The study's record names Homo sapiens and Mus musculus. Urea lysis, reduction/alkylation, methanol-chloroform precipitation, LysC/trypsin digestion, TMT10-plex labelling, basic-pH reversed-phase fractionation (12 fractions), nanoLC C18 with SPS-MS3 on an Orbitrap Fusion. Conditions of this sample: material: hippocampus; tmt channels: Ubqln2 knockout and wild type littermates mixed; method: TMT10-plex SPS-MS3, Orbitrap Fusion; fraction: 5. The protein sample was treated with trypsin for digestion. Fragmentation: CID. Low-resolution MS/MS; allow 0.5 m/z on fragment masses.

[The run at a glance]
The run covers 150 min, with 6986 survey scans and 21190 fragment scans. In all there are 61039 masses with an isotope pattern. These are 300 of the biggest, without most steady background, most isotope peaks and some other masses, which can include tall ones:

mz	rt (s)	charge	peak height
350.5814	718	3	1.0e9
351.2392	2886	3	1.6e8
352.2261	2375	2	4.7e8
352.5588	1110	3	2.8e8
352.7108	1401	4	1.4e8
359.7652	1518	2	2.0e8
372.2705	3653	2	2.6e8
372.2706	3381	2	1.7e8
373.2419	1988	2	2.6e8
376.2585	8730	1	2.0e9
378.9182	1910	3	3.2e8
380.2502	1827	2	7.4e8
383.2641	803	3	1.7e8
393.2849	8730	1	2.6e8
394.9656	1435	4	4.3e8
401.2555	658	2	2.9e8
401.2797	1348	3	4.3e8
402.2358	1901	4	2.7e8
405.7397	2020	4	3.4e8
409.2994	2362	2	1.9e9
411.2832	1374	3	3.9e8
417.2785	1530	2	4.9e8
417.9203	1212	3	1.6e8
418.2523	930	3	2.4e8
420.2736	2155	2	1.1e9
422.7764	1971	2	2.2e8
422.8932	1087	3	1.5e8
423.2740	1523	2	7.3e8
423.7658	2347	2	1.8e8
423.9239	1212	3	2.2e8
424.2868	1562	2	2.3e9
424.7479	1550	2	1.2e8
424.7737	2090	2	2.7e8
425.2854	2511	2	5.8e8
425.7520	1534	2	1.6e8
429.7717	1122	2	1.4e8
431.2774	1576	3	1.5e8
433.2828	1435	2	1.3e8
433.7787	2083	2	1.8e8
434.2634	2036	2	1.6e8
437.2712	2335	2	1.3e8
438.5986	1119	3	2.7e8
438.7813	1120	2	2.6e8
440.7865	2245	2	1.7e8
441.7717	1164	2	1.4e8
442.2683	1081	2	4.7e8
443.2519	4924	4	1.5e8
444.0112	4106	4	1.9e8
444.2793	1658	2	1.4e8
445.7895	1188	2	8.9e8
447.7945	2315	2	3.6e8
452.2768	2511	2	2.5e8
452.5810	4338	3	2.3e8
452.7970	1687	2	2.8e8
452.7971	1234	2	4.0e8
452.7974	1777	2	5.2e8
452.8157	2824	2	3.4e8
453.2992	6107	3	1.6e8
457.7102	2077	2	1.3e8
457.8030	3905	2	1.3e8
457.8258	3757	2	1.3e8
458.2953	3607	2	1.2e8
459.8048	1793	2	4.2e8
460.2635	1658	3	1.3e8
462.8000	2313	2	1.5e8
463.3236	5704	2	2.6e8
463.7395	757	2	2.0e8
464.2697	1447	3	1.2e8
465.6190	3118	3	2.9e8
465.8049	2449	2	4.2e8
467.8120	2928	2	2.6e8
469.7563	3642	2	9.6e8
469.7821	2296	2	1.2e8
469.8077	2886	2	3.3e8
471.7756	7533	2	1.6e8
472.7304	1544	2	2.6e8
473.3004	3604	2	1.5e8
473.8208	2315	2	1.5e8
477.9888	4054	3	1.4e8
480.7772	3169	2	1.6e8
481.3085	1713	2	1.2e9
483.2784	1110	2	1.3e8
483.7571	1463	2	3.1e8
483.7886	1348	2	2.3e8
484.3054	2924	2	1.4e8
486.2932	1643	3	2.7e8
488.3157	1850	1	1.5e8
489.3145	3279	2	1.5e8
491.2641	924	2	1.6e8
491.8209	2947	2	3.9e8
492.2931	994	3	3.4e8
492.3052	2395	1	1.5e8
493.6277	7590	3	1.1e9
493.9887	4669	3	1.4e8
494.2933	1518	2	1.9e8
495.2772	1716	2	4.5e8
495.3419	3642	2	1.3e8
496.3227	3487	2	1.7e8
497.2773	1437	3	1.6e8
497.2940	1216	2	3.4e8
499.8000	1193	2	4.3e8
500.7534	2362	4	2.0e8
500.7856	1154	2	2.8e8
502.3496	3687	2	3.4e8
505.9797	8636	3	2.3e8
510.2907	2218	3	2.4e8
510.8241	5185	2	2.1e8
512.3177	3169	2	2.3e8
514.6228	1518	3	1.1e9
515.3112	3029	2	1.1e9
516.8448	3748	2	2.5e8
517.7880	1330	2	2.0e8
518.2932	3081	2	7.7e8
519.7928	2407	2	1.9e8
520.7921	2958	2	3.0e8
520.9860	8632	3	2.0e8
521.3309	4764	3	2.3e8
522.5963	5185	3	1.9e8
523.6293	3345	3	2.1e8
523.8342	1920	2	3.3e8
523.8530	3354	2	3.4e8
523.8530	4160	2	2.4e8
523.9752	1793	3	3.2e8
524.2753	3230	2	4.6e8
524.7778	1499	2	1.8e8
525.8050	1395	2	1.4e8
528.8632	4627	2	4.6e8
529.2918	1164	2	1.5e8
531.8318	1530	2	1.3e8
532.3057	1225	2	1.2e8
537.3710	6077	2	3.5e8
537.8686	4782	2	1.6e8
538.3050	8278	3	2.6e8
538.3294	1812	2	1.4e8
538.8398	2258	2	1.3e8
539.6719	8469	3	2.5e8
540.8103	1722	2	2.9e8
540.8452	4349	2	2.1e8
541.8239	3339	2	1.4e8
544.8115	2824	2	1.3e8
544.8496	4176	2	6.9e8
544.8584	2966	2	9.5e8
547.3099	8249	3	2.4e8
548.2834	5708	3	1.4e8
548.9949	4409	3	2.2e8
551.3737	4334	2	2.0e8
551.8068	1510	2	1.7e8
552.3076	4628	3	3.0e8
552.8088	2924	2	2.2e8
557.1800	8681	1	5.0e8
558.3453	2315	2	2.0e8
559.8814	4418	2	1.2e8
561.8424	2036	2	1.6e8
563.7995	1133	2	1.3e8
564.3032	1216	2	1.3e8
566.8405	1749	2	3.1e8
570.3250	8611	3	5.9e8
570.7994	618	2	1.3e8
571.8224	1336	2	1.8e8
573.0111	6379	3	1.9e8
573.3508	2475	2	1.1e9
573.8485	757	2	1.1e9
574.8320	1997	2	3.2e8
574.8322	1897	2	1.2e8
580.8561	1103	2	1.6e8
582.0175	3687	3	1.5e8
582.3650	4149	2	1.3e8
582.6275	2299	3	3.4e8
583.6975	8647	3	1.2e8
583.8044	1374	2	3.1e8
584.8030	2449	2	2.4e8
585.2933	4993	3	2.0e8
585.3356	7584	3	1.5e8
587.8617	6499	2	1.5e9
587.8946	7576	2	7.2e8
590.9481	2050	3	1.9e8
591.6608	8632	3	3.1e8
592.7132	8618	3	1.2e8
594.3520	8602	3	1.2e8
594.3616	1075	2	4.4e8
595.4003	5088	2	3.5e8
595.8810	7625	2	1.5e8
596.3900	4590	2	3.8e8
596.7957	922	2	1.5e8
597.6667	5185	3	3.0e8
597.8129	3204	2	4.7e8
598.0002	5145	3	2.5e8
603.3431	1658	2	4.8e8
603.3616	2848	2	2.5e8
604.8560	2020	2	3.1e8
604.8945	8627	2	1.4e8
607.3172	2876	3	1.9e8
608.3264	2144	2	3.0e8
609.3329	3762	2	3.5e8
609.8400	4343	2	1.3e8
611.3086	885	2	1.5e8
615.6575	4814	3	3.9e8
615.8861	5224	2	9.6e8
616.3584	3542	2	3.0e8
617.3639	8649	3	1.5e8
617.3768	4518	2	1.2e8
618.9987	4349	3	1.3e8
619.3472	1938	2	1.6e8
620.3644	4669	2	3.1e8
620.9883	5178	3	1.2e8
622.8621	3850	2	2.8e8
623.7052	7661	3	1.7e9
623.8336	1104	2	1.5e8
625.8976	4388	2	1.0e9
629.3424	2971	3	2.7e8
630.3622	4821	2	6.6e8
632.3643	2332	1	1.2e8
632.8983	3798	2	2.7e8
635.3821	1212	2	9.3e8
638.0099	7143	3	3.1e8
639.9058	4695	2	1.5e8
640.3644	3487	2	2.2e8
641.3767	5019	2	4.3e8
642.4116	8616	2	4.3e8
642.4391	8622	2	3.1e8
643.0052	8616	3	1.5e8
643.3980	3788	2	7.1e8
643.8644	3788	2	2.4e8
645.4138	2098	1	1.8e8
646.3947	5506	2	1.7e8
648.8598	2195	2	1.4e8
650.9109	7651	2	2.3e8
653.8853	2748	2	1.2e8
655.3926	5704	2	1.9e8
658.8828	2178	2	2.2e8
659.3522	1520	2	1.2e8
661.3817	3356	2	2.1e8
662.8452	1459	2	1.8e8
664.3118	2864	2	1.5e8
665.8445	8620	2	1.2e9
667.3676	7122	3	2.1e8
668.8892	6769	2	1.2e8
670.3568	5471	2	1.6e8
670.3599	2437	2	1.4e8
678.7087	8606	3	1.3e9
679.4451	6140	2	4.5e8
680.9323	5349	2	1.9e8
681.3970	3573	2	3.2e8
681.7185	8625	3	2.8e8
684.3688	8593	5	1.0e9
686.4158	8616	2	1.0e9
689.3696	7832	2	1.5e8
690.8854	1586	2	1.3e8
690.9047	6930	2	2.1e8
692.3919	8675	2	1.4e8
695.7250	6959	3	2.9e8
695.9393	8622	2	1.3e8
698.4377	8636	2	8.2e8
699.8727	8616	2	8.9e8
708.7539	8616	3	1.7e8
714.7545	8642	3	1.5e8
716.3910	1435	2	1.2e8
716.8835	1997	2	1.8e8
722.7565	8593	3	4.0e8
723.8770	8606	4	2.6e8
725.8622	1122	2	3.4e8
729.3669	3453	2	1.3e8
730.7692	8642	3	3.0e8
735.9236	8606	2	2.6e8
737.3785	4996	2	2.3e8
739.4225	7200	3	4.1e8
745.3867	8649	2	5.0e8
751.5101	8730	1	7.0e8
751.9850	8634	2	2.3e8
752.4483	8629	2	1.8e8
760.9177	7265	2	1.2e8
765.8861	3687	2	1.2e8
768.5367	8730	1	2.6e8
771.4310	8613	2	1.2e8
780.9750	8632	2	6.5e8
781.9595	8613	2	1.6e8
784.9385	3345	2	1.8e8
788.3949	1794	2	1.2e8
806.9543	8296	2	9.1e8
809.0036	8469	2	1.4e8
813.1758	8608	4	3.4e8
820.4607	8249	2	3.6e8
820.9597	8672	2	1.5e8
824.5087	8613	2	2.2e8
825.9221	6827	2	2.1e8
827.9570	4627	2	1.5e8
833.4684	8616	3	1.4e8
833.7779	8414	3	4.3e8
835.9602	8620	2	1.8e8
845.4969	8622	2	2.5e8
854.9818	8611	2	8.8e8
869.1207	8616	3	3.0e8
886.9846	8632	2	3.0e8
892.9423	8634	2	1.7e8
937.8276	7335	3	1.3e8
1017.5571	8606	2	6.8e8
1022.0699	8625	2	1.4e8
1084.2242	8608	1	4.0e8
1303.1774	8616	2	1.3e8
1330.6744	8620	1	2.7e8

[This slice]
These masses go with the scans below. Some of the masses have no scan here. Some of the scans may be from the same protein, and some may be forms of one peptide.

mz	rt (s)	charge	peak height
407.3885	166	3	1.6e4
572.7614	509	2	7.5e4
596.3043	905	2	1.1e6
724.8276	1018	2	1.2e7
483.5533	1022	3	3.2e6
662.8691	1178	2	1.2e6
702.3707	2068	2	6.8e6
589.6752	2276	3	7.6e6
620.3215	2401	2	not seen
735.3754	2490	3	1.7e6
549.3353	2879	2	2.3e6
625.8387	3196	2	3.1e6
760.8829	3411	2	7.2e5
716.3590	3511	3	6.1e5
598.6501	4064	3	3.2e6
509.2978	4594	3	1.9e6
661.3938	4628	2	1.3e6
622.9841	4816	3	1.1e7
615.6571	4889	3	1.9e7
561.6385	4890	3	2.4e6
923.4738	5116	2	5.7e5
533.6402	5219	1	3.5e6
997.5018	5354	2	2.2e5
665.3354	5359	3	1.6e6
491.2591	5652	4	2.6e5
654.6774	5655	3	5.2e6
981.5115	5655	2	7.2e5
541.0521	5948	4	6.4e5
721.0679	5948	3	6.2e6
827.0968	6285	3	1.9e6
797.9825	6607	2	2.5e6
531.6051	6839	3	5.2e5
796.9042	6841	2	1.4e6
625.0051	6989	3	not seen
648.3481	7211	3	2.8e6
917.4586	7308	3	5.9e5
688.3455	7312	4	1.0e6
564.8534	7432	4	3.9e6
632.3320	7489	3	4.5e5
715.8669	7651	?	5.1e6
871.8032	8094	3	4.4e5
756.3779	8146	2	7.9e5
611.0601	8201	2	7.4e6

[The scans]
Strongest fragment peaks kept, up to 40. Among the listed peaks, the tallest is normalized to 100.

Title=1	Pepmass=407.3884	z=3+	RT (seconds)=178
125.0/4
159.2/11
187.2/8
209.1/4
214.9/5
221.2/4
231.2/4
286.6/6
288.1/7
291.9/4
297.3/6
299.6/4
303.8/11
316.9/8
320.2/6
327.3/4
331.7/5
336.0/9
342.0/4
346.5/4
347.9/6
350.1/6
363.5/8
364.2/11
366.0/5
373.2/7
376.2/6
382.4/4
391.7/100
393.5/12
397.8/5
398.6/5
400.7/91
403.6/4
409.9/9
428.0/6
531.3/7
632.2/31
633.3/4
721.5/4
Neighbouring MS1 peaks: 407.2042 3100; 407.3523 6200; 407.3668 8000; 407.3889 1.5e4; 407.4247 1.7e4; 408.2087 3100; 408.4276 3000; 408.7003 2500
Call: unidentified

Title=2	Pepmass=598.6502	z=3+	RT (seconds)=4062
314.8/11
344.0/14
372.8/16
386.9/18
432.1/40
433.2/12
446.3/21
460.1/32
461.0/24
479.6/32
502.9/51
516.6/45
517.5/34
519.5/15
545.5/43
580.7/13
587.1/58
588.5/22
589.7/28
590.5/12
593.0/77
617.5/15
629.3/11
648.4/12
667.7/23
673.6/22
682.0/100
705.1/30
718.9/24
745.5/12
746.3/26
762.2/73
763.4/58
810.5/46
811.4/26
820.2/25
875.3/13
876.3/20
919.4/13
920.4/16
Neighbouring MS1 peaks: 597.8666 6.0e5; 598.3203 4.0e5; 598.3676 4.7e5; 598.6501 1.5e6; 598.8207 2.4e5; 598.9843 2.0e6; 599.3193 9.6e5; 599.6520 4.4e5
Call: [+229.1629]-RLEGSFLGGSEAGER - 0.99
Source protein: Neurosecretory protein VGF (Vgf, Q0VGU4)
Explained peaks:
m/z 432.1: y4
m/z 762.2: y8
m/z 875.3: y9
m/z 314.8: b3++
m/z 386.9: b5++
m/z 919.4: b6
m/z 460.1: b6++
m/z 516.6: b7++
m/z 545.5: b8++
m/z 617.5: b10++
m/z 682.0: b11++
m/z 746.3: b13++
m/z 810.5: b14++
m/z 344.0: y3-NH3 or y7-H2O++
m/z 648.4: y13++ or y6
m/z 705.1: y7 or y14++
m/z 593.0: p-H2O+++
m/z 433.2: y4 13C

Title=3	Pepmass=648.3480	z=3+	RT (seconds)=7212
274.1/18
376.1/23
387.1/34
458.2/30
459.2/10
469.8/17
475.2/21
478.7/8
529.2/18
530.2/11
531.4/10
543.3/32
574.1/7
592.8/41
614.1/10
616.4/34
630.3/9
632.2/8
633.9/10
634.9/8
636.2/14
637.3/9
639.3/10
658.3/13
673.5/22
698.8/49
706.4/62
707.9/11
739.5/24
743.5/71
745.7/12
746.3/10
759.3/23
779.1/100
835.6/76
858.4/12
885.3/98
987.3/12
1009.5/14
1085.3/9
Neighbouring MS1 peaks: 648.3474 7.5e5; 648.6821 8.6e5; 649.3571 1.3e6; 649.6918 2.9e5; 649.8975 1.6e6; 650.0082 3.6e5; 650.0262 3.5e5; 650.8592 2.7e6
Call: [+229.1629]-EGDPGGTLEVTEAALVR - 0.99
Source protein: Gamma-tubulin complex component 3 (Tubgcp3, P58854)
Explained peaks:
m/z 274.1: y2
m/z 387.1: y3
m/z 458.2: y4
m/z 529.2: y5
m/z 658.3: y6
m/z 759.3: y7
m/z 858.4: y8
m/z 987.3: y9
m/z 630.3: y12++
m/z 478.7: b8++
m/z 1085.3: b9
m/z 543.3: b9++
m/z 592.8: b10++
m/z 707.9: b12++
m/z 743.5: b13++
m/z 779.1: b14++
m/z 835.6: b15++
m/z 885.3: b16++
m/z 469.8: b8-H2O++
m/z 698.8: b12-H2O++
m/z 459.2: y4 13C

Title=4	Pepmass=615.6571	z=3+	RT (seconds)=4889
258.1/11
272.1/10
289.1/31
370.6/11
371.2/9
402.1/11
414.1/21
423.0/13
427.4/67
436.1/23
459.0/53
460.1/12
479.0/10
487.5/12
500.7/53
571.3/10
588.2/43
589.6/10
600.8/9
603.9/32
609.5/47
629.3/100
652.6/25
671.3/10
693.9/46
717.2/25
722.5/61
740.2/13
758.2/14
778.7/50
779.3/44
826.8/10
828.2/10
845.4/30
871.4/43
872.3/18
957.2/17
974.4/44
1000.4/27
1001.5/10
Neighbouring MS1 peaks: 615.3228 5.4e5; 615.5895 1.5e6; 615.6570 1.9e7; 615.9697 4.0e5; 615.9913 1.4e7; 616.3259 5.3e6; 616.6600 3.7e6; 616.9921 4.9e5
Call: [+229.1629]-AIEQSIEQEEGLNR - 0.99
Source protein: Syntaxin-1B (Stx1b, P61264)
Explained peaks:
m/z 289.1: y2
m/z 402.1: y3
m/z 459.0: y4
m/z 588.2: y5
m/z 717.2: y6
m/z 845.4: y7
m/z 423.0: y7++
m/z 974.4: y8
m/z 487.5: y8++
m/z 414.1: b2
m/z 671.3: b4
m/z 758.2: b5
m/z 871.4: b6
m/z 436.1: b6++
m/z 1000.4: b7
m/z 500.7: b7++
m/z 629.3: b9++
m/z 693.9: b10++
m/z 722.5: b11++
m/z 778.7: b12++
m/z 826.8: b13-H2O++
m/z 272.1: y2-NH3 or b3++
m/z 609.5: p-H2O+++
m/z 460.1: y4 13C
m/z 872.3: b6 13C
m/z 1001.5: b7 13C

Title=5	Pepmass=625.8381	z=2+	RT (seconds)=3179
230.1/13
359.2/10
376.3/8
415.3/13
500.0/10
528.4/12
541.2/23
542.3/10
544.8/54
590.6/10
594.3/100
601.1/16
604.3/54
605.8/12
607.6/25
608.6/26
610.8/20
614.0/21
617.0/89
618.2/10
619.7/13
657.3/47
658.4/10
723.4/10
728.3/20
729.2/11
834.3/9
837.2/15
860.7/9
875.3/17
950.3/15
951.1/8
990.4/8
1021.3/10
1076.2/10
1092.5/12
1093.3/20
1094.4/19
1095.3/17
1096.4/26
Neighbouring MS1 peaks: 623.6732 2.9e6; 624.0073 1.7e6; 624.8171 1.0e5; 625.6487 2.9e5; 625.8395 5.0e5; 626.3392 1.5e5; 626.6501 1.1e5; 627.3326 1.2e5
Call: [+229.1629]-ANIEAFNSR - 0.99
Source protein: Striatin-interacting proteins 2 (Strip2, Q8C9H6)
Explained peaks:
m/z 376.3: y3
m/z 594.3: y5
m/z 723.4: y6
m/z 950.3: y8
m/z 415.3: b2
m/z 528.4: b3
m/z 657.3: b4
m/z 728.3: b5
m/z 875.3: b6
m/z 617.0: p-H2O++
m/z 658.4: b4 13C
m/z 729.2: b5 13C
m/z 951.1: y8 13C

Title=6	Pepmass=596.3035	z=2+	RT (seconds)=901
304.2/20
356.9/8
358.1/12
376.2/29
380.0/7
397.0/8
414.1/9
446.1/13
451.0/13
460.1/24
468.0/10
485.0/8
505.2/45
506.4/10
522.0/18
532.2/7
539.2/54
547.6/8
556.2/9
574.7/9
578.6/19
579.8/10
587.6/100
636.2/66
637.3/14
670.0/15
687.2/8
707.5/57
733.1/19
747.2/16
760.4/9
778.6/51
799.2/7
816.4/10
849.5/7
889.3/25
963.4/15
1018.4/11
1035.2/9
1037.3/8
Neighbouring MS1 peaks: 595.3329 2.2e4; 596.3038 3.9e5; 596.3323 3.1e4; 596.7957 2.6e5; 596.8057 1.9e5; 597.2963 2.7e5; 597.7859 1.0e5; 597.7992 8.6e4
Call: NNGGAAAMEK[+229.1629] - 0.99
Source protein: Phosphoserine aminotransferase (Psat1, Q99K85)
Explained peaks:
m/z 376.2: y1
m/z 505.2: y2
m/z 636.2: y3
m/z 707.5: y4
m/z 778.6: y5
m/z 849.5: y6
m/z 963.4: y8
m/z 539.2: y9++
m/z 414.1: b5
m/z 485.0: b6
m/z 556.2: b7
m/z 687.2: b8
m/z 889.3: y7-NH3
m/z 397.0: b5-NH3
m/z 468.0: b6-NH3
m/z 799.2: b9-NH3
m/z 587.6: p-H2O++
m/z 637.3: y3 13C

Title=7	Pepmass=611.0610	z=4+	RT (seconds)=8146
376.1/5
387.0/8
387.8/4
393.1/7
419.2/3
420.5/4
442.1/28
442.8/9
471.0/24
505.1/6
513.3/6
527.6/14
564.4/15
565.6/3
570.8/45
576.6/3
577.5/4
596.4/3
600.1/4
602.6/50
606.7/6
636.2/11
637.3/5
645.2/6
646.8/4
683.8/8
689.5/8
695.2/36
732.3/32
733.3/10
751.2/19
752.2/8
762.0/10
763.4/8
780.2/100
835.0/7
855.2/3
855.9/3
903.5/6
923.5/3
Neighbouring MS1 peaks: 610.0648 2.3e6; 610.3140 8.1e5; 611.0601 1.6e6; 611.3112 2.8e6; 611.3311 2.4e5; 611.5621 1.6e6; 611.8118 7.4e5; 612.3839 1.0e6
Call: unknown

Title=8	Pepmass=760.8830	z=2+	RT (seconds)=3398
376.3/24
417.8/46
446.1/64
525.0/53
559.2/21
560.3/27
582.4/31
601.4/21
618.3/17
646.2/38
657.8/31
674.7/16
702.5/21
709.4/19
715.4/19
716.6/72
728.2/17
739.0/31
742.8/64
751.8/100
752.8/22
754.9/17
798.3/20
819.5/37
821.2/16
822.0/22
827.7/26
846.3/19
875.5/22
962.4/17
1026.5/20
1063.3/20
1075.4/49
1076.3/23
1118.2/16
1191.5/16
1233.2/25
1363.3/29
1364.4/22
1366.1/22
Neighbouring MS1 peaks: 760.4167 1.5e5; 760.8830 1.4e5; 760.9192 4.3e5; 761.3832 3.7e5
Call: [+229.1629]-TDAEAEC[+57.0215]NILR - 0.90
Source protein: SAGA-associated factor 29 (Sgf29, Q9DA08)
Explained peaks:
m/z 875.5: y7
m/z 1075.4: y9
m/z 446.1: b2
m/z 646.2: b4
m/z 846.3: b6
m/z 1233.2: b9
m/z 618.3: a4
m/z 751.8: p-H2O++
m/z 1076.3: y9 13C

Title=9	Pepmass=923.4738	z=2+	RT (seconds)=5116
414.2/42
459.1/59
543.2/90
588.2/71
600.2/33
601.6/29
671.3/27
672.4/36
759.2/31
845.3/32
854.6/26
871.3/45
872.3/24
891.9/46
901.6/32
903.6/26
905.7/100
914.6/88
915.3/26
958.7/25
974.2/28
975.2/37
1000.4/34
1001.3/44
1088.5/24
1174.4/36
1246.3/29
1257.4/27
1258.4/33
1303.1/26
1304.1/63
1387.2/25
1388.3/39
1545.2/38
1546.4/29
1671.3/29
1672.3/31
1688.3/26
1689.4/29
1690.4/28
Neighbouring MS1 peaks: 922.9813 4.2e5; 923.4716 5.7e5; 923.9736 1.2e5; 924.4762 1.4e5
Compared with scan 4, this peptide measures about 0.98 Da heavier. Recurring here: scan 4's b2, y4, y5, y7 and y8.
Call: [+229.1629]-AIEQ[+0.9840]SIEQEEGLNR - 0.98
Source protein: Syntaxin-1B (Stx1b, P61264)
Explained peaks:
m/z 459.1: y4
m/z 588.2: y5
m/z 845.3: y7
m/z 974.2: y8
m/z 1174.4: y10
m/z 414.2: b2
m/z 543.2: b3
m/z 672.4: b4
m/z 759.2: b5
m/z 1001.3: b7
m/z 1258.4: b9
m/z 854.6: b6-H2O
m/z 914.6: p-H2O++

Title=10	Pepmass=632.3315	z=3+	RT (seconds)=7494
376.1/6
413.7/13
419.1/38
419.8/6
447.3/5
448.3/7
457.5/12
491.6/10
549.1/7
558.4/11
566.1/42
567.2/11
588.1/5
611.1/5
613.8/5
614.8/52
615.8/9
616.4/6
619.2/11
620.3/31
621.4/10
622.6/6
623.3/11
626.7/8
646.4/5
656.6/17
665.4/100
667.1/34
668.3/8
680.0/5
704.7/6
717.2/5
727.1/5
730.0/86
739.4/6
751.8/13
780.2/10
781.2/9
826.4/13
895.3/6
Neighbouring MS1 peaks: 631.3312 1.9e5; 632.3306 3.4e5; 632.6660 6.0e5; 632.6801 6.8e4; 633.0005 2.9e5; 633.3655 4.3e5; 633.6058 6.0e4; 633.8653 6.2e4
Call: [+229.1629]-EPISAVSSDITFPM[+15.9949]R - 0.99
Source protein: Adhesion G protein-coupled receptor B2 (Adgrb2, Q8CGM1)
Explained peaks:
m/z 419.1: y3
m/z 566.1: y4
m/z 667.1: y5
m/z 780.2: y6
m/z 895.3: y7
m/z 620.3: y11++
m/z 727.1: b5
m/z 826.4: b6
m/z 413.7: b6++
m/z 457.5: b7++
m/z 558.4: b9++
m/z 614.8: b10++
m/z 665.4: b11++
m/z 730.0: b12-H2O++
m/z 491.6: y8++ or b8-H2O++
m/z 567.2: y4 13C
m/z 668.3: y5 13C

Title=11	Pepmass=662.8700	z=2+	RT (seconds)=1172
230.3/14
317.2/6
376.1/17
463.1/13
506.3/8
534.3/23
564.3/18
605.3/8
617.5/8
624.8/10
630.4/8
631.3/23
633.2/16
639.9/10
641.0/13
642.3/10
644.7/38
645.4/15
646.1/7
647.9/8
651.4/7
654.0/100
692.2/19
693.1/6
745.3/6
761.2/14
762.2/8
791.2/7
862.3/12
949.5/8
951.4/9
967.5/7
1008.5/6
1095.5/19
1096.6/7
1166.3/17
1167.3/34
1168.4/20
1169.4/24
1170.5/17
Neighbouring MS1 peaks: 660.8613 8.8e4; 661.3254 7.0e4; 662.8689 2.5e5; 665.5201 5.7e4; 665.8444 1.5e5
Call: [+229.1629]-SGC[+57.0215]VQTSK[+229.1629] - 0.99
Source protein: Inactive rhomboid protein 1 (Rhbdf1, Q6PIX5)
Explained peaks:
m/z 376.1: y1
m/z 463.1: y2
m/z 564.3: y3
m/z 692.2: y4
m/z 791.2: y5
m/z 951.4: y6
m/z 1008.5: y7
m/z 317.2: b1
m/z 534.3: b3
m/z 633.2: b4
m/z 761.2: b5
m/z 862.3: b6
m/z 949.5: b7
m/z 506.3: a3
m/z 605.3: a4
m/z 654.0: p-H2O++
m/z 693.1: y4 13C
m/z 762.2: b5 13C

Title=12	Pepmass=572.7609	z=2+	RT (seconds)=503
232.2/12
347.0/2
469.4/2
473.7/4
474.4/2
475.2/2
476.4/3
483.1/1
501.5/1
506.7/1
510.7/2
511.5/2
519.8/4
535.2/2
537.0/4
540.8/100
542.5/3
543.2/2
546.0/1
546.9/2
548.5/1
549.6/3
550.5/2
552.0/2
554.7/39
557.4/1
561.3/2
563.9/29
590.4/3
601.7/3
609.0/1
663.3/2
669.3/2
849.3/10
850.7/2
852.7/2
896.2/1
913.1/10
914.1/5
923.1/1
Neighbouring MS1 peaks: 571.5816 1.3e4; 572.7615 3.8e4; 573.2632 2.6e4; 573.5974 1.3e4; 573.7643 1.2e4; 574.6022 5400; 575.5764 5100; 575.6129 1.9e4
Call: [+229.1629]-YEM[+15.9949]EDGR - 0.90
Source protein: Adenylate cyclase type 9 (Adcy9, P51830)
Explained peaks:
m/z 232.2: y2
m/z 476.4: y4
m/z 913.1: b5
m/z 563.9: p-H2O++
m/z 914.1: b5 13C

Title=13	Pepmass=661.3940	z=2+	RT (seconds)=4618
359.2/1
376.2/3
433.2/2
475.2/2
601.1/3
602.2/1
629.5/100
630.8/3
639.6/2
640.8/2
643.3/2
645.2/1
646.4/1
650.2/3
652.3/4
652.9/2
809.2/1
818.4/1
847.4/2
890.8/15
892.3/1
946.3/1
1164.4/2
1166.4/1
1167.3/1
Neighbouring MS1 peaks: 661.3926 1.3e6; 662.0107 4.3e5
Call: [+229.1629]-ELEM[+15.9949]VVK[+229.1629] - 0.80; or [+229.1629]-ELVEM[+15.9949]VK[+229.1629] - 0.10
More than one peptide fits the precursor and some of the fragments.
Source protein: Ephexin-1 (Ngef, Q8CHT1), if the peptide is right
Explained peaks for the leading candidate:
m/z 376.2: y1
m/z 475.2: y2
m/z 601.1: b3
m/z 652.3: p-H2O++
m/z 602.2: b3 13C

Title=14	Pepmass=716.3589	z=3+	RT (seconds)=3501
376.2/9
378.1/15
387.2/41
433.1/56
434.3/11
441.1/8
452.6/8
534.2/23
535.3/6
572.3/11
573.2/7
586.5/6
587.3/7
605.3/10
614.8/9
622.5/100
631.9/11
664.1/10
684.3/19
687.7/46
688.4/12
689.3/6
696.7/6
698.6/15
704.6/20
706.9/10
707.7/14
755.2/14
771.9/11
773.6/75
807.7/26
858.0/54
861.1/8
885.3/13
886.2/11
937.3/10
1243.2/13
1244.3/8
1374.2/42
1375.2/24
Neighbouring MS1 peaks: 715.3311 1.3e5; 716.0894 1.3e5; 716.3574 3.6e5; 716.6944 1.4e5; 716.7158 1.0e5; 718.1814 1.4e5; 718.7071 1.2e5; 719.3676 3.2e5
Call: NAASQQDAVTEGAMPAATGK[+229.1629] - 0.90
Source protein: Myb-binding protein 1A (Mybbp1a, Q7TPV4)
Explained peaks:
m/z 376.2: y1
m/z 433.1: y2
m/z 534.2: y3
m/z 605.3: y4
m/z 387.2: y6++
m/z 452.6: y7++
m/z 631.9: y11++
m/z 885.3: b9
m/z 586.5: b12++
m/z 622.5: b13++
m/z 687.7: b14++
m/z 771.9: b16++
m/z 807.7: b17++
m/z 858.0: b18++
m/z 587.3: y4-H2O
m/z 755.2: y6-H2O
m/z 707.7: y13-H2O++
m/z 434.3: y2 13C
m/z 535.3: y3 13C

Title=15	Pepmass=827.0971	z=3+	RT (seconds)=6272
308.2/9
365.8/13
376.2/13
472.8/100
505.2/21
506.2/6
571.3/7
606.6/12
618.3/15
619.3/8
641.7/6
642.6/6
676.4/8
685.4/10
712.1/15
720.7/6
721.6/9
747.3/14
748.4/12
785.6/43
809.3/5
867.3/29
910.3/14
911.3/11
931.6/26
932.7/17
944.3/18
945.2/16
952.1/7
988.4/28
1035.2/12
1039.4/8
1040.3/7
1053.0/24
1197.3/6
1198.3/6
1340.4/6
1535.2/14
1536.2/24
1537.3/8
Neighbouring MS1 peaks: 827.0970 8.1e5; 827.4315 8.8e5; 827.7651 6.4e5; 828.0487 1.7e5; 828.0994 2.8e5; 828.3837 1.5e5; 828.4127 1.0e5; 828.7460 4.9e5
Call: [+229.1629]-RNDDVDPVAASAEYELEK[+229.1629] - 0.99
Source protein: Neurabin-1 (Ppp1r9a, H3BJD6)
Explained peaks:
m/z 376.2: y1
m/z 505.2: y2
m/z 618.3: y3
m/z 747.3: y4
m/z 910.3: y5
m/z 1039.4: y6
m/z 1197.3: y8
m/z 308.2: b3++
m/z 365.8: b4++
m/z 944.3: b6
m/z 472.8: b6++
m/z 571.3: b8++
m/z 606.6: b9++
m/z 641.7: b10++
m/z 685.4: b11++
m/z 720.7: b12++
m/z 785.6: b13++
m/z 867.3: b14++
m/z 931.6: b15++
m/z 988.4: b16++
m/z 1053.0: b17++
m/z 676.4: b11-H2O++
m/z 506.2: y2 13C

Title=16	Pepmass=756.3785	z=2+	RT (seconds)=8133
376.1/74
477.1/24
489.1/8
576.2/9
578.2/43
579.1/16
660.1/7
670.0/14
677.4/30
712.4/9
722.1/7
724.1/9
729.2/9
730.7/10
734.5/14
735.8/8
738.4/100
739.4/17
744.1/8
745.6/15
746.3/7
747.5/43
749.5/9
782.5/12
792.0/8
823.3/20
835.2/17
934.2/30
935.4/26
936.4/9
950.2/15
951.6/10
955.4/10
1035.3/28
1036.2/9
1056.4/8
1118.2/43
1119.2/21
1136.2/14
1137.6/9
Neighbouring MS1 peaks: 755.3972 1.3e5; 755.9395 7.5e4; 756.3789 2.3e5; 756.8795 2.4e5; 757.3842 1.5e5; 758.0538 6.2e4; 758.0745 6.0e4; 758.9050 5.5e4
Call: [+42.0106]-MDC[+57.0215]LC[+57.0215]IVTTK[+229.1629] - 0.99
Source protein: Disks large homolog 4 (Dlg4, Q62108)
Explained peaks:
m/z 376.1: y1
m/z 477.1: y2
m/z 578.2: y3
m/z 677.4: y4
m/z 722.1: b5
m/z 835.2: b6
m/z 934.2: b7
m/z 1035.3: b8
m/z 747.5: p-H2O++
m/z 579.1: y3 13C
m/z 1036.2: b8 13C

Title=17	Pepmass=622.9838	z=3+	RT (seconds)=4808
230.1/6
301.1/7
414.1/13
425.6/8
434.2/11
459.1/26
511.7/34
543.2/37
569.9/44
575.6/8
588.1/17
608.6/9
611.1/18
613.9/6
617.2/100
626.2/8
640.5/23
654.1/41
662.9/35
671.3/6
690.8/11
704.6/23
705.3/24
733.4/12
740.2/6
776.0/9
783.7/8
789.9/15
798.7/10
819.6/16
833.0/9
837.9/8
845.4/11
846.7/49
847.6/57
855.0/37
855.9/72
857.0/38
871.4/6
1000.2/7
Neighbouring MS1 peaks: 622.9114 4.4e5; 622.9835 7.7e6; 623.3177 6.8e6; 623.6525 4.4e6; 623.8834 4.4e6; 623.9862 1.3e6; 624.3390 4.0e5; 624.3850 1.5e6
Relative to scan 4, this peptide measures about 21.98 Da heavier. The peaks in common include that scan's b2, b4, b6, y4, y5 and y7. Shifted by that mass, divided by the ion's charge: scan 4's b7++ to 511.7, b9++ to 640.5, b10++ to 705.3, b11++ to 733.4, b12++ to 789.9.
Call: [+229.1629]-AIEQSIEQEEGLNR + a sodium ion in place of a proton (+21.982 Da) (site open) - 0.90
Source protein: Syntaxin-1B (Stx1b, P61264)
Explained peaks:
m/z 459.1: y4
m/z 230.1: y4++
m/z 588.1: y5
m/z 845.4: y7
m/z 662.9: y11++
m/z 783.7: y13++
m/z 301.1: b1
m/z 414.1: b2
m/z 543.2: b3
m/z 671.3: b4
m/z 871.4: b6
m/z 511.7: b7++
m/z 575.6: b8++
m/z 640.5: b9++
m/z 705.3: b10++
m/z 733.4: b11++
m/z 789.9: b12++
m/z 846.7: b13++
m/z 740.2: b5-H2O
m/z 837.9: b13-H2O++
m/z 617.2: p-H2O+++

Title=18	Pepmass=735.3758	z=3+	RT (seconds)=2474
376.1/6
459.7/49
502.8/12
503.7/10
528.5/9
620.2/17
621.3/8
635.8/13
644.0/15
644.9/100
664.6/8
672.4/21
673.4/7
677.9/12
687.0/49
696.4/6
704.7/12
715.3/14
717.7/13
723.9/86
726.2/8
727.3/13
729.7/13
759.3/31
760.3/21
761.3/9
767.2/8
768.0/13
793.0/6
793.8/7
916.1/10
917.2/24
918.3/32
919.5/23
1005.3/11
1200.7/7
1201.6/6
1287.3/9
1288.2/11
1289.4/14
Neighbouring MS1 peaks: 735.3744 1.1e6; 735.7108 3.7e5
Call: [+229.1629]-GASQVSPSEQSPEADEK[+229.1629] - 0.90
Source protein: E3 ubiquitin-protein ligase TTC3 (Ttc3, O88196)
Explained peaks:
m/z 376.1: y1
m/z 620.2: y3
m/z 917.2: y6
m/z 459.7: y6++
m/z 502.8: y7++
m/z 767.2: y12++
m/z 672.4: b5
m/z 759.3: b6
m/z 1200.7: b10
m/z 1287.3: b11
m/z 793.0: b14++
m/z 621.3: y3 13C
m/z 1201.6: b10 13C

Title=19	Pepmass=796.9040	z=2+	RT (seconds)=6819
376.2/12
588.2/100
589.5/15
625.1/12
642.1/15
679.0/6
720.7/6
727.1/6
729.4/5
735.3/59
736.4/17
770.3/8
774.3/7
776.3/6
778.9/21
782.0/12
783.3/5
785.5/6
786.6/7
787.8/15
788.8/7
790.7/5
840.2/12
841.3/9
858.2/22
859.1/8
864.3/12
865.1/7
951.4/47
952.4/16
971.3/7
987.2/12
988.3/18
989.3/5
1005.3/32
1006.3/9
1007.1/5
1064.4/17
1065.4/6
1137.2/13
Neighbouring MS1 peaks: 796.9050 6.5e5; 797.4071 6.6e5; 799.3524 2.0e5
Call: ANDDLLSEFPDK[+229.1629] - 0.99
Source protein: Disks large homolog 4 (Dlg4, Q62108)
Explained peaks:
m/z 376.2: y1
m/z 588.2: y3
m/z 735.3: y4
m/z 864.3: y5
m/z 951.4: y6
m/z 1064.4: y7
m/z 642.1: b6
m/z 729.4: b7
m/z 858.2: b8
m/z 1005.3: b9
m/z 625.1: b6-NH3
m/z 840.2: b8-H2O
m/z 988.3: b9-NH3
m/z 787.8: p-H2O++
m/z 736.4: y4 13C
m/z 859.1: b8 13C
m/z 952.4: y6 13C
m/z 989.3: b9-NH3 13C
m/z 1006.3: b9 13C
m/z 1065.4: y7 13C

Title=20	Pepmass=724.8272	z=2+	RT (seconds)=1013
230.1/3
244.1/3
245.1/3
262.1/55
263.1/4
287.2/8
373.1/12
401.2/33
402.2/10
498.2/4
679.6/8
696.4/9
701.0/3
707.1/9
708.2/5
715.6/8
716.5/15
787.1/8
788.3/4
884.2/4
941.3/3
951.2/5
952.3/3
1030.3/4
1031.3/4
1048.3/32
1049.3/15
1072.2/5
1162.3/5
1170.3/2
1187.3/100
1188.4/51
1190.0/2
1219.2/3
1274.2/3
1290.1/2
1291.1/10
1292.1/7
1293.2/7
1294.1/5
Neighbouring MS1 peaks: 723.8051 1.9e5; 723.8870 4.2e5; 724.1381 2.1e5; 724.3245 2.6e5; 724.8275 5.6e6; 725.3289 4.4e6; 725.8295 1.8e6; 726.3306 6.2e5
Call: [+229.1629]-GNPPEC[+57.0215]GMDSR - 0.99
Source protein: Isoform 4 of Microtubule-associated protein 4 (Map4, P27546-4) (or a close relative)
Explained peaks:
m/z 262.1: y2
m/z 951.2: y8
m/z 1048.3: y9
m/z 1162.3: y10
m/z 287.2: b1
m/z 401.2: b2
m/z 498.2: b3
m/z 884.2: b6
m/z 941.3: b7
m/z 1072.2: b8
m/z 1187.3: b9
m/z 244.1: y2-H2O
m/z 245.1: y2-NH3
m/z 1030.3: y9-H2O
m/z 1031.3: y9-NH3
m/z 1170.3: b9-NH3
m/z 373.1: a2
m/z 696.4: a5
m/z 707.1: y6-H2O or b5-NH3
m/z 715.6: p-H2O++
m/z 402.2: b2 13C
m/z 952.3: y8 13C
m/z 1049.3: y9 13C
m/z 1188.4: b9 13C

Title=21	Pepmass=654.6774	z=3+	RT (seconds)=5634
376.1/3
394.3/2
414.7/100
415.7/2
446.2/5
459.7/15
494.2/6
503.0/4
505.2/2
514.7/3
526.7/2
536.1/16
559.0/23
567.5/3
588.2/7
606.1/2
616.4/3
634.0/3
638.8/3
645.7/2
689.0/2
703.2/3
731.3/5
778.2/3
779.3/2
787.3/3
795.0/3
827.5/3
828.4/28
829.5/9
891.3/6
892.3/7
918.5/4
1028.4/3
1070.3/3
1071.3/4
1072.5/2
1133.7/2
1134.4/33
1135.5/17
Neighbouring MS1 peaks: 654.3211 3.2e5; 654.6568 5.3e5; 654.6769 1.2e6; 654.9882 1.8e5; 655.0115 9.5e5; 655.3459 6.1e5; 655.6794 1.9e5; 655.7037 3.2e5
Call: [+229.1629]-SEIEVMSEPPEEK[+229.1629] - 0.99
Source protein: SLIT-ROBO Rho GTPase-activating protein 2 (Srgap2, Q91Z67)
Explained peaks:
m/z 376.1: y1
m/z 505.2: y2
m/z 731.3: y4
m/z 828.4: y5
m/z 414.7: y5++
m/z 588.2: y8++
m/z 446.2: b2
m/z 787.3: b5
m/z 918.5: b6
m/z 459.7: b6++
m/z 1134.4: b8
m/z 494.2: b7-H2O++
m/z 559.0: b8-H2O++ or b3
m/z 829.5: y5 13C
m/z 1135.5: b8 13C

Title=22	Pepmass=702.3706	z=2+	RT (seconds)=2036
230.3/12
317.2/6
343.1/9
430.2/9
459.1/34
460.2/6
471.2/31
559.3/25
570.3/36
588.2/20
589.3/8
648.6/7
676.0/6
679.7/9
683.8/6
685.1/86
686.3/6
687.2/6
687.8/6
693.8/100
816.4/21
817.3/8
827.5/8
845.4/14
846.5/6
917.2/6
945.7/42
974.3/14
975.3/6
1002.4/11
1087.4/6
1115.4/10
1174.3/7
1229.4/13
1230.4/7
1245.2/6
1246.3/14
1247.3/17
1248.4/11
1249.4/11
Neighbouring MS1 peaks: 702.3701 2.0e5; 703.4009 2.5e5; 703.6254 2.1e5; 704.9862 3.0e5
Relative to scan 4, the neutral mass is about 441.22 Da lighter. Shared peaks include that scan's y4, y5, y7 and y8. Shifted by that mass: that scan's b5 to 317.2 (b1 here), b6 to 430.2 (b2 here), b7 to 559.3 (b3 here).
Call: [+229.1629]-SIEQEEGLNR - 0.99
Source protein: Syntaxin-1B (Stx1b, P61264) (or a close relative)
Explained peaks:
m/z 459.1: y4
m/z 588.2: y5
m/z 845.4: y7
m/z 974.3: y8
m/z 1087.4: y9
m/z 317.2: b1
m/z 430.2: b2
m/z 559.3: b3
m/z 687.2: b4
m/z 816.4: b5
m/z 1002.4: b7
m/z 1115.4: b8
m/z 1229.4: b9
m/z 460.2: y4 13C
m/z 589.3: y5 13C
m/z 817.3: b5 13C
m/z 846.5: y7 13C
m/z 975.3: y8 13C
m/z 1230.4: b9 13C

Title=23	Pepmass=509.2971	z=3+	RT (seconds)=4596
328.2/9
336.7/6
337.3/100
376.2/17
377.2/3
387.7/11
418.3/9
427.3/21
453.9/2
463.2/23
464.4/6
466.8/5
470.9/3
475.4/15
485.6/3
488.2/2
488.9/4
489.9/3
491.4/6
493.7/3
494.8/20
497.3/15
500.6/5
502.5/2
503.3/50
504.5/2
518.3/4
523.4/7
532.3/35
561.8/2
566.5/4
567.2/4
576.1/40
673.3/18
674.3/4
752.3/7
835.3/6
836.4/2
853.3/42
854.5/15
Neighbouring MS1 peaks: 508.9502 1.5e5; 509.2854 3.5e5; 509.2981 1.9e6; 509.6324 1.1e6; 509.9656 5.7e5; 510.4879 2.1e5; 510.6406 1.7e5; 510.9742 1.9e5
Call: THLGETLTPLSK[+229.1629] - 0.99
Source protein: Neurosecretory protein VGF (Vgf, Q0VGU4)
Explained peaks:
m/z 376.2: y1
m/z 463.2: y2
m/z 673.3: y4
m/z 337.3: y4++
m/z 387.7: y5++
m/z 494.8: y7++
m/z 752.3: b7
m/z 853.3: b8
m/z 427.3: b8++
m/z 532.3: b10++
m/z 576.1: b11++
m/z 835.3: b8-H2O
m/z 418.3: b8-H2O++
m/z 475.4: b9++ or y11+++
m/z 503.3: p-H2O+++
m/z 377.2: y1 13C
m/z 674.3: y4 13C
m/z 836.4: b8-H2O 13C
m/z 854.5: b8 13C

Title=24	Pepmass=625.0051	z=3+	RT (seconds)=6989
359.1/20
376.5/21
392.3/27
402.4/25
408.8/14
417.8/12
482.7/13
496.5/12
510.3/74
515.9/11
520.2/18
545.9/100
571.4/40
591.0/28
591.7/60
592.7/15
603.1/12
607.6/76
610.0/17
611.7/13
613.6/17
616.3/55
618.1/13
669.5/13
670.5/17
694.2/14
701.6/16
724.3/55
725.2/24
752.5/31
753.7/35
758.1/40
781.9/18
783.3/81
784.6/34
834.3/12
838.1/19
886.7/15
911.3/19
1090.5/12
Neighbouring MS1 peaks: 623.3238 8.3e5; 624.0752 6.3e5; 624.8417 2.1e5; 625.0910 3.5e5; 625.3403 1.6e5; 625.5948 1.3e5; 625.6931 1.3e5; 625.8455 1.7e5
Call: [+229.1629]-LQESFQGAPDVISPR - 0.90
Source protein: Tripartite motif-containing protein 46 (Trim46, Q7TNM2)
Explained peaks:
m/z 359.1: y3
m/z 571.4: y5
m/z 783.3: y7
m/z 392.3: y7++
m/z 911.3: y9
m/z 520.2: y10++
m/z 834.3: b5
m/z 417.8: b5++
m/z 510.3: b7++
m/z 1090.5: b8
m/z 545.9: b8++
m/z 758.1: b12++
m/z 701.6: b11++ or y13++

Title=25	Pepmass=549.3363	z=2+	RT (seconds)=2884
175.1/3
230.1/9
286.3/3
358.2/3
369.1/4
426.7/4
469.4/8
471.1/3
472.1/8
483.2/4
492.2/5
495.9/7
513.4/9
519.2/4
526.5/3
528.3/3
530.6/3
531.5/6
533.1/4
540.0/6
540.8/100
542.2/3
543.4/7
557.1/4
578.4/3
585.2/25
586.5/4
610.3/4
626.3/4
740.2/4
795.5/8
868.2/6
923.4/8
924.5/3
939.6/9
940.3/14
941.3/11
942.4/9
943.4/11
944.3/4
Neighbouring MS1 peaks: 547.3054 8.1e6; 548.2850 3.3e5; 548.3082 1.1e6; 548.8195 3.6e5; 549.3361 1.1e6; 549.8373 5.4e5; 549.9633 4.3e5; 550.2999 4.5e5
Call: [+229.1629]-GANLPLQR - 0.98
Source protein: Neuronal tyrosine-phosphorylated phosphoinositide-3-kinase adapter 1 (Nyap1, Q6PFX7)
Explained peaks:
m/z 175.1: y1
m/z 513.4: y4
m/z 626.3: y5
m/z 740.2: y6
m/z 358.2: b2
m/z 472.1: b3
m/z 585.2: b4
m/z 795.5: b6
m/z 923.4: b7
m/z 924.5: b7 13C

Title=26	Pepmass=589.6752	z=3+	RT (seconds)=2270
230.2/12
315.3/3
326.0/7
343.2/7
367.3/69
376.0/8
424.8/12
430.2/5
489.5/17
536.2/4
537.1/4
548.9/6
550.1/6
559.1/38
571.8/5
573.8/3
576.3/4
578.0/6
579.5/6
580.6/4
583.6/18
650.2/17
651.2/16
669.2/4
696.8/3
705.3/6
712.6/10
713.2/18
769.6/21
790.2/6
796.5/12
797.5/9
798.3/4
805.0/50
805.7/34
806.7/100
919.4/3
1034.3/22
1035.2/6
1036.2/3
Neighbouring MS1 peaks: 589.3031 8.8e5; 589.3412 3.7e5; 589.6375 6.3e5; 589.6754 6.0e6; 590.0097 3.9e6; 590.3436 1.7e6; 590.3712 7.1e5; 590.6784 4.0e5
Call: [+229.1629]-LSSGSEEDK[+229.1629]K[+229.1629] - 0.98
Source protein: Cysteine and histidine-rich domain-containing protein 1 (Chordc1, Q9D1P4)
Explained peaks:
m/z 376.0: y1
m/z 367.3: y2++
m/z 424.8: y3++
m/z 489.5: y4++
m/z 669.2: y8++
m/z 713.2: y9++
m/z 343.2: b1
m/z 430.2: b2
m/z 790.2: b6
m/z 919.4: b7
m/z 1034.3: b8
m/z 583.6: p-H2O+++
m/z 1035.2: b8 13C

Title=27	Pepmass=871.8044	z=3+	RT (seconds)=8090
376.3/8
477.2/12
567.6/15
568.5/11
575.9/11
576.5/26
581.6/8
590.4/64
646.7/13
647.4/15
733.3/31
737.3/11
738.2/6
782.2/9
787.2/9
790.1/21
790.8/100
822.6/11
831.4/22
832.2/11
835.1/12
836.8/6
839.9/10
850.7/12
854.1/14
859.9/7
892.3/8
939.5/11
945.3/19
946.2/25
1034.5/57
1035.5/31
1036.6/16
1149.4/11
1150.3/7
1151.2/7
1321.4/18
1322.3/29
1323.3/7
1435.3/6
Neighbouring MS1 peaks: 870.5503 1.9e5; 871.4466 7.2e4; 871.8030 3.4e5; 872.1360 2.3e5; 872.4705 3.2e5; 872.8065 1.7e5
Call: [+229.1629]-SIAGGTDNPHIGDDPSIFITK[+229.1629] - 0.99
Source protein: Disks large homolog 4 (Dlg4, Q62108)
Explained peaks:
m/z 376.3: y1
m/z 477.2: y2
m/z 737.3: y4
m/z 850.7: y5
m/z 1034.5: y7
m/z 1321.4: y10
m/z 835.1: y13++
m/z 892.3: y14++
m/z 831.4: b7
m/z 945.3: b8
m/z 646.7: b11++
m/z 733.3: b13++
m/z 790.8: b14++
m/z 590.4: y3 or b10++
m/z 1149.4: y8 or y20++
m/z 738.2: y4 13C
m/z 832.2: b7 13C
m/z 1035.5: y7 13C

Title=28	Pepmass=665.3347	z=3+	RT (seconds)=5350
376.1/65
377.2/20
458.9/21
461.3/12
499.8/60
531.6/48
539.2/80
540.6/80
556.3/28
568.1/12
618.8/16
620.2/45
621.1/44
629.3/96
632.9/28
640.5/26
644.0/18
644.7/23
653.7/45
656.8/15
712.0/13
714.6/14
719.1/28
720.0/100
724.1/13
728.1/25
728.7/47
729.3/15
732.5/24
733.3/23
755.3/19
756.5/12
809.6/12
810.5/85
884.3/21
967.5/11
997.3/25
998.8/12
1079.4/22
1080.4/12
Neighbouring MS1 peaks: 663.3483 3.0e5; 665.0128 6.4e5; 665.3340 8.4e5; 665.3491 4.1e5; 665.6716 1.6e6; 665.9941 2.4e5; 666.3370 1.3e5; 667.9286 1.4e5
Call: [+229.1629]-GFSNTETLC[+57.0215]SEYK[+229.1629] - 0.90
Source protein: Ubiquitin carboxyl-terminal hydrolase 12 (Usp12, Q9D9M2)
Explained peaks:
m/z 376.1: y1
m/z 539.2: y2
m/z 755.3: y4
m/z 1079.4: b8
m/z 540.6: b8++
m/z 620.2: b9++
m/z 728.7: b11++
m/z 556.3: y7-H2O++
m/z 377.2: y1 13C
m/z 756.5: y4 13C
m/z 1080.4: b8 13C

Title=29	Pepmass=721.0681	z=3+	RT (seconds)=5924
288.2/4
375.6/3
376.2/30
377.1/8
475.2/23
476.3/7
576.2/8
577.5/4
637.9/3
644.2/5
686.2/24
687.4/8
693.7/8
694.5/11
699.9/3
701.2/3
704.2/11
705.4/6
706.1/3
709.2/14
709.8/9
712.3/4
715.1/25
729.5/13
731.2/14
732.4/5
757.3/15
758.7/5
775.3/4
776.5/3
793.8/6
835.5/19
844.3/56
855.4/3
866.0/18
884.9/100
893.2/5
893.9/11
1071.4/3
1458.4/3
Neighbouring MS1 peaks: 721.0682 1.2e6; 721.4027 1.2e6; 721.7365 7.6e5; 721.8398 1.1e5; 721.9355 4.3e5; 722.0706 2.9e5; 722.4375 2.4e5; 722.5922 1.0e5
Call: [+229.1629]-GQGTASPGSVSDLAQTVK[+229.1629] - 0.90
Source protein: Adenylate cyclase type 9 (Adcy9, P51830)
Explained peaks:
m/z 376.2: y1
m/z 475.2: y2
m/z 576.2: y3
m/z 704.2: y4
m/z 775.3: y5
m/z 644.2: b5
m/z 731.2: b6
m/z 1071.4: b10
m/z 693.7: b13++
m/z 729.5: b14++
m/z 793.8: b15++
m/z 844.3: b16++
m/z 893.9: b17++
m/z 686.2: y4-H2O
m/z 757.3: y5-H2O
m/z 884.9: b17-H2O++ or b17-NH3++
m/z 715.1: p-H2O+++
m/z 377.1: y1 13C
m/z 476.3: y2 13C
m/z 732.4: b6 13C
m/z 776.5: y5 13C

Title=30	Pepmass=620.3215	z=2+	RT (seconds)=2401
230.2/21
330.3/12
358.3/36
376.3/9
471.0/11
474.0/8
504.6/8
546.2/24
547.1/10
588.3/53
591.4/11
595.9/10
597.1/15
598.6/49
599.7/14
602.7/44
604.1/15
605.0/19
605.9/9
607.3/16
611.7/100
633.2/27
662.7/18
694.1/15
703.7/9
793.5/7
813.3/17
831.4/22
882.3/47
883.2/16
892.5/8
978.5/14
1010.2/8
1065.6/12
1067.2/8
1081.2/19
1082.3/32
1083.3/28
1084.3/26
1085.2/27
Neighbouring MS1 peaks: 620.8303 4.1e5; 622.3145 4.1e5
Call: [+229.1629]-QGMSPTFSR - 0.99
Source protein: Actin-binding LIM protein 3 (Ablim3, Q69ZX8)
Explained peaks:
m/z 607.3: y5
m/z 694.1: y6
m/z 882.3: y8
m/z 358.3: b1
m/z 546.2: b3
m/z 633.2: b4
m/z 831.4: b6
m/z 978.5: b7
m/z 1065.6: b8
m/z 813.3: b6-H2O
m/z 330.3: a1
m/z 611.7: p-H2O++
m/z 547.1: b3 13C
m/z 883.2: y8 13C

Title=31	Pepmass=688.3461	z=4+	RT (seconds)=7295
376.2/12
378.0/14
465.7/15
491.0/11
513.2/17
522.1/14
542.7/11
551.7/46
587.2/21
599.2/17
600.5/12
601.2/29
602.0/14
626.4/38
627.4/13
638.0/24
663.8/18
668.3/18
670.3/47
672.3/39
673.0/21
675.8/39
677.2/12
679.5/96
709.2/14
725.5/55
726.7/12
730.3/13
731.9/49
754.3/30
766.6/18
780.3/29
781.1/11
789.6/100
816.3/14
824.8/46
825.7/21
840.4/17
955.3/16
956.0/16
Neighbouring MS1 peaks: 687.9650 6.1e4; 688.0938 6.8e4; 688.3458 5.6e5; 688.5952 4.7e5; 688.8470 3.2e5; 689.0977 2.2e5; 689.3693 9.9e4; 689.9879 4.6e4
Call: [+229.1629]-VAILVDDM[+15.9949]ADTC[+57.0215]GTIC[+57.0215]HAADK[+229.1629] - 0.99
Source protein: Ribose-phosphate pyrophosphokinase 1 (Prps1, Q9D7G0) (or a close relative)
Explained peaks:
m/z 376.2: y1
m/z 491.0: y2
m/z 465.7: y6++
m/z 731.9: y11++
m/z 789.6: y12++
m/z 824.8: y13++
m/z 956.0: y15++
m/z 675.8: y16+++
m/z 709.2: y17+++
m/z 513.2: b3
m/z 626.4: b4
m/z 725.5: b5
m/z 840.4: b6
m/z 627.4: b4 13C

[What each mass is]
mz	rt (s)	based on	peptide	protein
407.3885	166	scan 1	unknown	-
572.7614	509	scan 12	[+229.1629]-YEM[+15.9949]EDGR	Adcy9
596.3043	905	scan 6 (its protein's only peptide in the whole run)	NNGGAAAMEK[+229.1629]	Psat1 (rests on one peptide)
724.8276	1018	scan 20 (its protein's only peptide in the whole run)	[+229.1629]-GNPPEC[+57.0215]GMDSR	Map4 (or a close relative) (rests on one peptide)
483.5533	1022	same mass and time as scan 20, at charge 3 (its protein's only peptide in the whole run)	[+229.1629]-GNPPEC[+57.0215]GMDSR	Map4 (or a close relative) (rests on one peptide)
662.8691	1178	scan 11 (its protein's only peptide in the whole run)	[+229.1629]-SGC[+57.0215]VQTSK[+229.1629]	Rhbdf1 (rests on one peptide)
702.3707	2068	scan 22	[+229.1629]-SIEQEEGLNR	Stx1b (or a close relative)
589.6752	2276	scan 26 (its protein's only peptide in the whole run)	[+229.1629]-LSSGSEEDK[+229.1629]K[+229.1629]	Chordc1 (rests on one peptide)
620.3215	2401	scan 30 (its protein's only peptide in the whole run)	[+229.1629]-QGMSPTFSR	Ablim3 (rests on one peptide)
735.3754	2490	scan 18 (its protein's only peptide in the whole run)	[+229.1629]-GASQVSPSEQSPEADEK[+229.1629]	Ttc3 (rests on one peptide)
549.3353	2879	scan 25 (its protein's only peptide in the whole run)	[+229.1629]-GANLPLQR	Nyap1 (rests on one peptide)
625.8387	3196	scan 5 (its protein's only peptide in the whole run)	[+229.1629]-ANIEAFNSR	Strip2 (rests on one peptide)
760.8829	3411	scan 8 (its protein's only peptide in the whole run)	[+229.1629]-TDAEAEC[+57.0215]NILR	Sgf29 (rests on one peptide)
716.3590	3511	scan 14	NAASQQDAVTEGAMPAATGK[+229.1629]	Mybbp1a
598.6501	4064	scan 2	[+229.1629]-RLEGSFLGGSEAGER	Vgf
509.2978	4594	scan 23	THLGETLTPLSK[+229.1629]	Vgf
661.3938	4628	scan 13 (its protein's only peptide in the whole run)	[+229.1629]-ELEM[+15.9949]VVK[+229.1629] (uncertain)	Ngef, if the peptide is right (rests on one peptide)
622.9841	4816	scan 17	[+229.1629]-AIEQSIEQEEGLNR, carrying a sodium ion in place of a proton (+21.982 Da) at an undetermined site	Stx1b
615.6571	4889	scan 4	[+229.1629]-AIEQSIEQEEGLNR	Stx1b
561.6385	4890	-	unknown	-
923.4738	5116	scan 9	[+229.1629]-AIEQ[+0.9840]SIEQEEGLNR	Stx1b
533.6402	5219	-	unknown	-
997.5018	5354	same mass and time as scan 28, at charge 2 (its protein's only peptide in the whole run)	[+229.1629]-GFSNTETLC[+57.0215]SEYK[+229.1629]	Usp12 (rests on one peptide)
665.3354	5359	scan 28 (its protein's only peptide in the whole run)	[+229.1629]-GFSNTETLC[+57.0215]SEYK[+229.1629]	Usp12 (rests on one peptide)
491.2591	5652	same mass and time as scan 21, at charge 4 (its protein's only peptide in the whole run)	[+229.1629]-SEIEVMSEPPEEK[+229.1629]	Srgap2 (rests on one peptide)
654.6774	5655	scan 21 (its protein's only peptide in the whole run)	[+229.1629]-SEIEVMSEPPEEK[+229.1629]	Srgap2 (rests on one peptide)
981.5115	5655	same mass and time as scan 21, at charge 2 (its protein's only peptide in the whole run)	[+229.1629]-SEIEVMSEPPEEK[+229.1629]	Srgap2 (rests on one peptide)
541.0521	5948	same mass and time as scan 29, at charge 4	[+229.1629]-GQGTASPGSVSDLAQTVK[+229.1629]	Adcy9
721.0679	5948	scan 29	[+229.1629]-GQGTASPGSVSDLAQTVK[+229.1629]	Adcy9
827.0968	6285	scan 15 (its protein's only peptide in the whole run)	[+229.1629]-RNDDVDPVAASAEYELEK[+229.1629]	Ppp1r9a (rests on one peptide)
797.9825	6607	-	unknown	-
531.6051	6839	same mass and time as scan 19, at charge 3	ANDDLLSEFPDK[+229.1629]	Dlg4
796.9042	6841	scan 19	ANDDLLSEFPDK[+229.1629]	Dlg4
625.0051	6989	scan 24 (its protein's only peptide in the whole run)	[+229.1629]-LQESFQGAPDVISPR	Trim46 (rests on one peptide)
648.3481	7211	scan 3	[+229.1629]-EGDPGGTLEVTEAALVR	Tubgcp3
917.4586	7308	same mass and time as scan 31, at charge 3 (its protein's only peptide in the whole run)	[+229.1629]-VAILVDDM[+15.9949]ADTC[+57.0215]GTIC[+57.0215]HAADK[+229.1629]	Prps1 (or a close relative) (rests on one peptide)
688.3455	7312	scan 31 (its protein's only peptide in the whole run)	[+229.1629]-VAILVDDM[+15.9949]ADTC[+57.0215]GTIC[+57.0215]HAADK[+229.1629]	Prps1 (or a close relative) (rests on one peptide)
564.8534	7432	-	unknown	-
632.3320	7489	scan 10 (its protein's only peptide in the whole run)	[+229.1629]-EPISAVSSDITFPM[+15.9949]R	Adgrb2 (rests on one peptide)
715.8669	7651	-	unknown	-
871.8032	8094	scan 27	[+229.1629]-SIAGGTDNPHIGDDPSIFITK[+229.1629]	Dlg4
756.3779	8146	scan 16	[+42.0106]-MDC[+57.0215]LC[+57.0215]IVTTK[+229.1629]	Dlg4
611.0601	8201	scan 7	unknown	-

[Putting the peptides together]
- Scans 2 and 23: 2 peptides of Neurosecretory protein VGF (Vgf, Q0VGU4). These scans cover residues 259-270 and 284-298 of its 617 residues.
- Scans 4, 9, 17 and 22: 2 peptides of Syntaxin-1B (Stx1b, P61264). These scans cover residues 94-107 of its 288 residues. 1 of the peptides could also come from a close relative.
- Scans 12 and 29: 2 peptides of Adenylate cyclase type 9 (Adcy9, P51830). These scans cover residues 543-549 and 605-622 of its 1353 residues.
- Scans 16, 19 and 27: 3 peptides of Disks large homolog 4 (Dlg4, Q62108). These scans cover residues 1-10, 78-98 and 547-558 of its 724 residues.